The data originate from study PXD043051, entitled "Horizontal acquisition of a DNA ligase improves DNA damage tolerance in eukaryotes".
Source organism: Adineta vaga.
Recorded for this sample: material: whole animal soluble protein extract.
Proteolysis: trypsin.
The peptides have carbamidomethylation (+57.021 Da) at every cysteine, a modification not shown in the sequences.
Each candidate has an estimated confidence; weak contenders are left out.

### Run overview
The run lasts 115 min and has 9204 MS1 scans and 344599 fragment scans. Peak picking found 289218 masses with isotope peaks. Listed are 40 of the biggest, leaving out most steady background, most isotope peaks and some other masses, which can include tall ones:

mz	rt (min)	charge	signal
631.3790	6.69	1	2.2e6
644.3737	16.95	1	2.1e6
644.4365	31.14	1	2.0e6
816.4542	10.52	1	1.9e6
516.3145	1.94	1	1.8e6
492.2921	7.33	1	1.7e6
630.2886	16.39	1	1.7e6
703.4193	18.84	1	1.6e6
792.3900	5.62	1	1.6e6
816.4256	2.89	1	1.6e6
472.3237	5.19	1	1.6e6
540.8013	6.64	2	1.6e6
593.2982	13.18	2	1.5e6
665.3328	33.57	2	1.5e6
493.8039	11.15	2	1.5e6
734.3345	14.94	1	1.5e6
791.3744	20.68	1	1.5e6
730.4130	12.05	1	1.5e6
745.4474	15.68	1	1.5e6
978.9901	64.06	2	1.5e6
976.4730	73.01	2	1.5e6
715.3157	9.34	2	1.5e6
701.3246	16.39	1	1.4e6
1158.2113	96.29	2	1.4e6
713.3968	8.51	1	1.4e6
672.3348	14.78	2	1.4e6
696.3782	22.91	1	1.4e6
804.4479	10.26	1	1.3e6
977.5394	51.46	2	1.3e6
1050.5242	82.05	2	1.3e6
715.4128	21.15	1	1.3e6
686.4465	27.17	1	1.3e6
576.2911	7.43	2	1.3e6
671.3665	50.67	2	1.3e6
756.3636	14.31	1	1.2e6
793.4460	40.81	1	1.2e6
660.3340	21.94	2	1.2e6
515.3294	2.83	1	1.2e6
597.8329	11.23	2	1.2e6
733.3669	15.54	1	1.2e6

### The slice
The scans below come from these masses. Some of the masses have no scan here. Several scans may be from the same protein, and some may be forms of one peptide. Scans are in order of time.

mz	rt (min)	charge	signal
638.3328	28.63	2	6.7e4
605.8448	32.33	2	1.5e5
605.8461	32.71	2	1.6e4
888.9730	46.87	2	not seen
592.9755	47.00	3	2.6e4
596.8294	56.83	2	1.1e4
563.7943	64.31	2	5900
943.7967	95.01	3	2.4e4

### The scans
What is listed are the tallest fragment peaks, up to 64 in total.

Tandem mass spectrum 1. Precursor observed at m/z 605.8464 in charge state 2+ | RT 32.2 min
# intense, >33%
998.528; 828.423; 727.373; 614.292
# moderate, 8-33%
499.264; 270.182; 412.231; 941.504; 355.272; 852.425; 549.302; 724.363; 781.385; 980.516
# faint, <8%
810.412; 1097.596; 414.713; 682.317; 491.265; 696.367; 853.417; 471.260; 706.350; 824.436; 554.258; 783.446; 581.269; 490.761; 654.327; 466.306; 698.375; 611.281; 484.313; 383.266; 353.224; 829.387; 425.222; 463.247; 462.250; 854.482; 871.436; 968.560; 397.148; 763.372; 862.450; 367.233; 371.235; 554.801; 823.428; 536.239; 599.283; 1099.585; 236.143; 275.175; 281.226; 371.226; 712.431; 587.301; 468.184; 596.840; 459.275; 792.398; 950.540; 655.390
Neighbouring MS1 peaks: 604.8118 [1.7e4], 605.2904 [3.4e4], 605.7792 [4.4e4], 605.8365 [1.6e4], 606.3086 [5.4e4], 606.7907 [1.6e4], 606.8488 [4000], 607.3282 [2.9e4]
Ranked matches:
1. LVGLTIDSHGAK - firm
Peak annotations: [(275.175, "y(3)"), (412.231, "y(4)"), (499.264, "y(5)"), (614.292, "y(6)"), (727.373, "y(7)"), (828.423, "y(8)"), (414.713, "y(8)^2+"), (941.504, "y(9)"), (471.260, "y(9)^2+"), (998.528, "y(10)"), (1097.596, "y(11)"), (549.302, "y(11)^2+"), (270.182, "b(3)"), (383.266, "b(4)"), (484.313, "b(5)"), (712.431, "b(7)"), (810.412, "y(8)-H2O"), (462.250, "y(9)-H2O^2+"), (980.516, "y(10)-H2O"), (490.761, "y(10)-H2O^2+"), (466.306, "b(5)-H2O"), (355.272, "a(4)"), (596.840, "p-H2O^2+"), (397.148, "internal DSHG")]

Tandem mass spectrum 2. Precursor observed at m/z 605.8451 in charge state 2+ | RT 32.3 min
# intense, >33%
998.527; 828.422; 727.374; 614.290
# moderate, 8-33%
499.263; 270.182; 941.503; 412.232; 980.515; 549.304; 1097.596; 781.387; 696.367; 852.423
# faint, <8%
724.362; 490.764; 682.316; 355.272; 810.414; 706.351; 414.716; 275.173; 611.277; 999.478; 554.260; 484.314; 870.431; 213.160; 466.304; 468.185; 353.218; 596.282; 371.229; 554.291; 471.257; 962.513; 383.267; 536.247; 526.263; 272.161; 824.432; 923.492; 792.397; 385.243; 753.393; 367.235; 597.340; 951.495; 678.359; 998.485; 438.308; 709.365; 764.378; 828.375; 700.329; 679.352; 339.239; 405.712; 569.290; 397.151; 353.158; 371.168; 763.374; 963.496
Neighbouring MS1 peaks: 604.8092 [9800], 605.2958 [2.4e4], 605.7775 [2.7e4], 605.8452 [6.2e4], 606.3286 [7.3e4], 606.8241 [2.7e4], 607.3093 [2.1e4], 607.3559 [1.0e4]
The same precursor as scan 1 and at about the same time. Shared peaks include that scan's y(7), y(8), y(8)^2+, y(9), y(9)^2+, y(10), y(11) and y(11)^2+.
Ranked matches:
1. LVGLTIDSHGAK - firm
Peak annotations: [(275.173, "y(3)"), (412.232, "y(4)"), (499.263, "y(5)"), (614.290, "y(6)"), (727.374, "y(7)"), (828.422, "y(8)"), (414.716, "y(8)^2+"), (941.503, "y(9)"), (471.257, "y(9)^2+"), (998.527, "y(10)"), (1097.596, "y(11)"), (549.304, "y(11)^2+"), (213.160, "b(2)"), (270.182, "b(3)"), (383.267, "b(4)"), (484.314, "b(5)"), (596.282, "y(6)-H2O"), (709.365, "y(7)-H2O"), (810.414, "y(8)-H2O"), (405.712, "y(8)-H2O^2+"), (923.492, "y(9)-H2O"), (980.515, "y(10)-H2O"), (490.764, "y(10)-H2O^2+"), (466.304, "b(5)-H2O"), (355.272, "a(4)"), (272.161, "internal GLT"), (353.158, "internal SHGA"), (371.229, "internal VGLT"), (385.243, "internal GLTI")]

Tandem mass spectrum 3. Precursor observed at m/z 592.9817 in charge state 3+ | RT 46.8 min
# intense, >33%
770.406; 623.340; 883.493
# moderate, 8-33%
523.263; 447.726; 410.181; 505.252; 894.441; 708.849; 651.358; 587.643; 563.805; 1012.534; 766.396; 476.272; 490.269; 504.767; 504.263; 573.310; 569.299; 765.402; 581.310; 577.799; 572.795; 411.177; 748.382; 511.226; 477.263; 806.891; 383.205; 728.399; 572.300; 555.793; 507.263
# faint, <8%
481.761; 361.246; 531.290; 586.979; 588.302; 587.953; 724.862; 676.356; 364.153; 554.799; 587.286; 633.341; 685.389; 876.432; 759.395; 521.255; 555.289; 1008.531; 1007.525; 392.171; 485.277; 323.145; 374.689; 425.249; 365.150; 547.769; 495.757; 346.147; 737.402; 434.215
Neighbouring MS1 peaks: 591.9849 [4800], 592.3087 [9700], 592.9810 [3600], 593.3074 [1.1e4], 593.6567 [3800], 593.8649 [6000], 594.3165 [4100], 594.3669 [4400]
Ranked matches:
1. AGGHSIKNELFFDTLK - firm
Peak annotations: [(361.246, "y(3)"), (476.272, "y(4)"), (623.340, "y(5)"), (770.406, "y(6)"), (883.493, "y(7)"), (1012.534, "y(8)"), (531.290, "y(13)^3+"), (569.299, "y(15)^3+"), (323.145, "b(4)"), (410.181, "b(5)"), (523.263, "b(6)"), (651.358, "b(7)"), (765.402, "b(8)"), (383.205, "b(8)^2+"), (894.441, "b(9)"), (447.726, "b(9)^2+"), (1007.525, "b(10)"), (504.263, "b(10)^2+"), (577.799, "b(11)^2+"), (708.849, "b(13)^2+"), (392.171, "b(5)-H2O"), (505.252, "b(6)-H2O"), (633.341, "b(7)-H2O"), (748.382, "b(8)-NH3"), (374.689, "b(8)-NH3^2+"), (876.432, "b(9)-H2O"), (495.757, "b(10)-NH3^2+"), (737.402, "a(8)"), (586.979, "p-H2O^3+"), (364.153, "internal FDT"), (504.767, "b(10)^2+ isotope"), (1008.531, "b(10) isotope")]

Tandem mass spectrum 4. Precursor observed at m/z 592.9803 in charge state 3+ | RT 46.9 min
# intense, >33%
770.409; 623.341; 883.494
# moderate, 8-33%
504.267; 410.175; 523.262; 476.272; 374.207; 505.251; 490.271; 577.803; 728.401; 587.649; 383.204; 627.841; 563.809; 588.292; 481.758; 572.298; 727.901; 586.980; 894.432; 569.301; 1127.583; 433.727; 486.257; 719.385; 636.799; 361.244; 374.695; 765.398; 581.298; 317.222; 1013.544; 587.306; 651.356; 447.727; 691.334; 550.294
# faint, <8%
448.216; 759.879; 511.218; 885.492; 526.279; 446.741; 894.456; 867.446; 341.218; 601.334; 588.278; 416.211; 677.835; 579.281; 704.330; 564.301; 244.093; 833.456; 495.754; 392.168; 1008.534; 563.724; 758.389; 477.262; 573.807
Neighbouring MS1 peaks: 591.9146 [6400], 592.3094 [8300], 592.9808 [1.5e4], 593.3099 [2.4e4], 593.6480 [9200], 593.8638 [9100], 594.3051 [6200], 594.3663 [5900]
Same precursor as scan 3 and at about the same time. Recurring here: scan 3's b(10)^2+, b(11)^2+, y(3), y(4), y(5), y(6), y(7) and y(15)^3+.
Ranked matches:
1. AGGHSIKNELFFDTLK - firm
Peak annotations: [(361.244, "y(3)"), (476.272, "y(4)"), (623.341, "y(5)"), (770.409, "y(6)"), (883.494, "y(7)"), (627.841, "y(10)^2+"), (727.901, "y(12)^2+"), (550.294, "y(14)^3+"), (569.301, "y(15)^3+"), (410.175, "b(5)"), (523.262, "b(6)"), (651.356, "b(7)"), (765.398, "b(8)"), (383.204, "b(8)^2+"), (894.432, "b(9)"), (447.727, "b(9)^2+"), (504.267, "b(10)^2+"), (577.803, "b(11)^2+"), (719.385, "y(12)-NH3^2+"), (392.168, "b(5)-H2O"), (505.251, "b(6)-H2O"), (374.695, "b(8)-NH3^2+"), (495.754, "b(10)-NH3^2+"), (586.980, "p-H2O^3+"), (587.306, "p-NH3^3+"), (244.093, "internal NE"), (511.218, "internal FFDT"), (728.401, "y(12)^2+ isotope")]

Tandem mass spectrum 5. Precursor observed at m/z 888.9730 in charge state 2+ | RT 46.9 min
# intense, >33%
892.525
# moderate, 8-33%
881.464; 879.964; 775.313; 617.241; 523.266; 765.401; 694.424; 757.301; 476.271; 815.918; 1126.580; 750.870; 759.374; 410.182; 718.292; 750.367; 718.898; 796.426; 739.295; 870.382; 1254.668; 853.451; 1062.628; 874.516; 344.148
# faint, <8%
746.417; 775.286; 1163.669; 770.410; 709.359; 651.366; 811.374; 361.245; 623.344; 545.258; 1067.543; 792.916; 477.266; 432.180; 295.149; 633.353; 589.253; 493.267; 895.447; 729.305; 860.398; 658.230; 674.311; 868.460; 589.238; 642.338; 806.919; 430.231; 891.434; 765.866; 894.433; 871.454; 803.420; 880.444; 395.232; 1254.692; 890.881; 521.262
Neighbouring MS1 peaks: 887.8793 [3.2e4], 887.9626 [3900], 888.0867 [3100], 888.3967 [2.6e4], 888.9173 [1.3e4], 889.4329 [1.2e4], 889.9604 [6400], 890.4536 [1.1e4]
The same neutral mass as scan 3, in a different charge state and at about the same time. Shared peaks include scan 3's b(6), b(7), b(8), b(9), y(3), y(4), y(5) and y(6).
Ranked matches:
1. AGGHSIKNELFFDTLK - firm
Peak annotations: [(361.245, "y(3)"), (476.271, "y(4)"), (623.344, "y(5)"), (770.410, "y(6)"), (1126.580, "y(9)"), (1254.668, "y(10)"), (796.426, "y(13)^2+"), (853.451, "y(15)^2+"), (410.182, "b(5)"), (523.266, "b(6)"), (651.366, "b(7)"), (765.401, "b(8)"), (894.433, "b(9)"), (759.374, "b(14)^2+"), (815.918, "b(15)^2+"), (718.898, "y(12)-H2O^2+"), (633.353, "b(7)-H2O"), (642.338, "b(12)-H2O^2+"), (750.367, "b(14)-H2O^2+"), (750.870, "b(14)-NH3^2+"), (806.919, "b(15)-H2O^2+"), (879.964, "p-H2O^2+"), (880.444, "p-NH3^2+")]

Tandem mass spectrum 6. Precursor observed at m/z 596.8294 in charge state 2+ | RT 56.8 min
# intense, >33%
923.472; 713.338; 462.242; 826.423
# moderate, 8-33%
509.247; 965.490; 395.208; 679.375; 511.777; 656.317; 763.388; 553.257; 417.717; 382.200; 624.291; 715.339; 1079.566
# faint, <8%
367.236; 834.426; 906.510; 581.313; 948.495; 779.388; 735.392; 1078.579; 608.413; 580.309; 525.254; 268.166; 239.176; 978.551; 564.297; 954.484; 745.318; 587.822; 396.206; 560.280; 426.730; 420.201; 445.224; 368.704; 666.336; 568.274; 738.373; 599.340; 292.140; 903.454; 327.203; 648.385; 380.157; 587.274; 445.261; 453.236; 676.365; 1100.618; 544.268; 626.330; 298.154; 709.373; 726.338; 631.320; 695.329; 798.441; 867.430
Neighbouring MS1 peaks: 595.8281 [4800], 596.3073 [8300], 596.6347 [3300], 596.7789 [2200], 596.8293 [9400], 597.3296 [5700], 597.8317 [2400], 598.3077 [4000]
Ranked matches:
1. LGVPLGFGGPHAA - firm
Peak annotations: [(298.154, "y(3)"), (395.208, "y(4)"), (509.247, "y(6)"), (656.317, "y(7)"), (713.338, "y(8)"), (826.423, "y(9)"), (923.472, "y(10)"), (462.242, "y(10)^2+"), (511.777, "y(11)^2+"), (1079.566, "y(12)"), (367.236, "b(4)"), (798.441, "b(9)"), (587.822, "p-H2O^2+"), (268.166, "internal PLG"), (292.140, "internal GPH")]

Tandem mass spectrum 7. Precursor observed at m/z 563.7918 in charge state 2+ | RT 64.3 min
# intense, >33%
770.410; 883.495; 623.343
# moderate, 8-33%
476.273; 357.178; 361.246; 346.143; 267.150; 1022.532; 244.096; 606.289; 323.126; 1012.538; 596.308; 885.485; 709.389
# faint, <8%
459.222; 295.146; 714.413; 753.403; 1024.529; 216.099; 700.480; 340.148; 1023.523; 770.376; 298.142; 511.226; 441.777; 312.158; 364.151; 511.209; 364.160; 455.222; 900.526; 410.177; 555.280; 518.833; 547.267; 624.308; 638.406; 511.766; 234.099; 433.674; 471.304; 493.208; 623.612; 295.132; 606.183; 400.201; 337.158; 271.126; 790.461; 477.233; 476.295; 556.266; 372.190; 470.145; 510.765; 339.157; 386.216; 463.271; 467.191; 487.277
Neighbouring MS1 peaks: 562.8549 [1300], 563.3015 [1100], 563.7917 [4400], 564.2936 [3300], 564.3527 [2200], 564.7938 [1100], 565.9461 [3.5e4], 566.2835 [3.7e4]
Ranked matches:
1. NELFFDTLK - tentative
2. NEIFFDTLK - tentative
Peak annotations (best match): [(361.246, "y(3)"), (476.273, "y(4)"), (623.343, "y(5)"), (770.410, "y(6)"), (883.495, "y(7)"), (1012.538, "y(8)"), (244.096, "b(2)"), (357.178, "b(3)"), (340.148, "b(3)-NH3"), (216.099, "a(2)"), (555.280, "p-NH3^2+"), (267.150, "internal FF-CO"), (295.146, "internal FF"), (346.143, "internal FDT-H2O"), (364.151, "internal FDT"), (477.233, "internal FDTL")]

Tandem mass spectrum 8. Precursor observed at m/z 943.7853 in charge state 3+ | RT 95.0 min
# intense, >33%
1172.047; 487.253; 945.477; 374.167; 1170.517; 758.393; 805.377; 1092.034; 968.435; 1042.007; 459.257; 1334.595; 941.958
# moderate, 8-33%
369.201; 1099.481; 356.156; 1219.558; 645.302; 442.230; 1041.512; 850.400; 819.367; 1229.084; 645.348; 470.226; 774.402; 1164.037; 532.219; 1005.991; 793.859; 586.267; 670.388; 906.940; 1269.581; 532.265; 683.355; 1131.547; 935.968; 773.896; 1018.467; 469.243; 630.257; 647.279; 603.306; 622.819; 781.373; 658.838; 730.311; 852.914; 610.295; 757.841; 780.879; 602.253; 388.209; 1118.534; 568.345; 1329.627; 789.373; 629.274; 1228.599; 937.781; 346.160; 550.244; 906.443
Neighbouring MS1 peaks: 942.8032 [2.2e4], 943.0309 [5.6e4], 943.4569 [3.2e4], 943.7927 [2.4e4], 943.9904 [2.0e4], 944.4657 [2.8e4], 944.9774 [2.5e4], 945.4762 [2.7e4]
Ranked matches:
1. ATSNICTAQALLANMVAMYCLYHGR - firm
Peak annotations: [(369.201, "y(3)"), (532.265, "y(4)"), (645.348, "y(5)"), (805.377, "y(6)"), (968.435, "y(7)"), (1099.481, "y(8)"), (550.244, "y(8)^2+"), (1170.517, "y(9)"), (1269.581, "y(10)"), (757.841, "y(12)^2+"), (906.443, "y(15)^2+"), (941.958, "y(16)^2+"), (1005.991, "y(17)^2+"), (1041.512, "y(18)^2+"), (1092.034, "y(19)^2+"), (1172.047, "y(20)^2+"), (1228.599, "y(21)^2+"), (374.167, "b(4)"), (487.253, "b(5)"), (647.279, "b(6)"), (819.367, "b(8)"), (1018.467, "b(10)"), (1131.547, "b(11)"), (356.156, "b(4)-H2O"), (469.243, "b(5)-H2O"), (470.226, "b(5)-NH3"), (629.274, "b(6)-H2O"), (630.257, "b(6)-NH3"), (730.311, "b(7)-H2O"), (459.257, "a(5)"), (937.781, "p-H2O^3+"), (906.940, "y(15)^2+ isotope"), (1042.007, "y(18)^2+ isotope")]

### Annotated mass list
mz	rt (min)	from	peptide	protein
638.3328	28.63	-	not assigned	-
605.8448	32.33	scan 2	LVGLTIDSHGAK	Histone-lysine N-methyltransferase, H3 lysine-79 specific (A0A813X2P3)
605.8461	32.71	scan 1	LVGLTIDSHGAK	Histone-lysine N-methyltransferase, H3 lysine-79 specific (A0A813X2P3)
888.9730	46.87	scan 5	AGGHSIKNELFFDTLK	Histone-lysine N-methyltransferase, H3 lysine-79 specific (A0A813X2P3)
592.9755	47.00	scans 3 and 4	AGGHSIKNELFFDTLK	Histone-lysine N-methyltransferase, H3 lysine-79 specific (A0A813X2P3)
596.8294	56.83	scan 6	LGVPLGFGGPHAA	Histone-lysine N-methyltransferase, H3 lysine-79 specific (A0A813X2P3)
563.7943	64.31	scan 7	NELFFDTLK (I or L uncertain)	Histone-lysine N-methyltransferase, H3 lysine-79 specific (A0A813X2P3)
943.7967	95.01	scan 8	ATSNICTAQALLANMVAMYCLYHGR	Histone-lysine N-methyltransferase, H3 lysine-79 specific (A0A813X2P3)

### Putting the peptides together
- Scans 1, 2, 3, 4, 5, 6, 7 and 8: 5 peptides of Histone-lysine N-methyltransferase, H3 lysine-79 specific (EDS130_LOCUS8222, A0A813X2P3, Adineta ricciae). These scans cover residues 306-318, 334-345, 363-387 and 410-425 of its 1887 residues.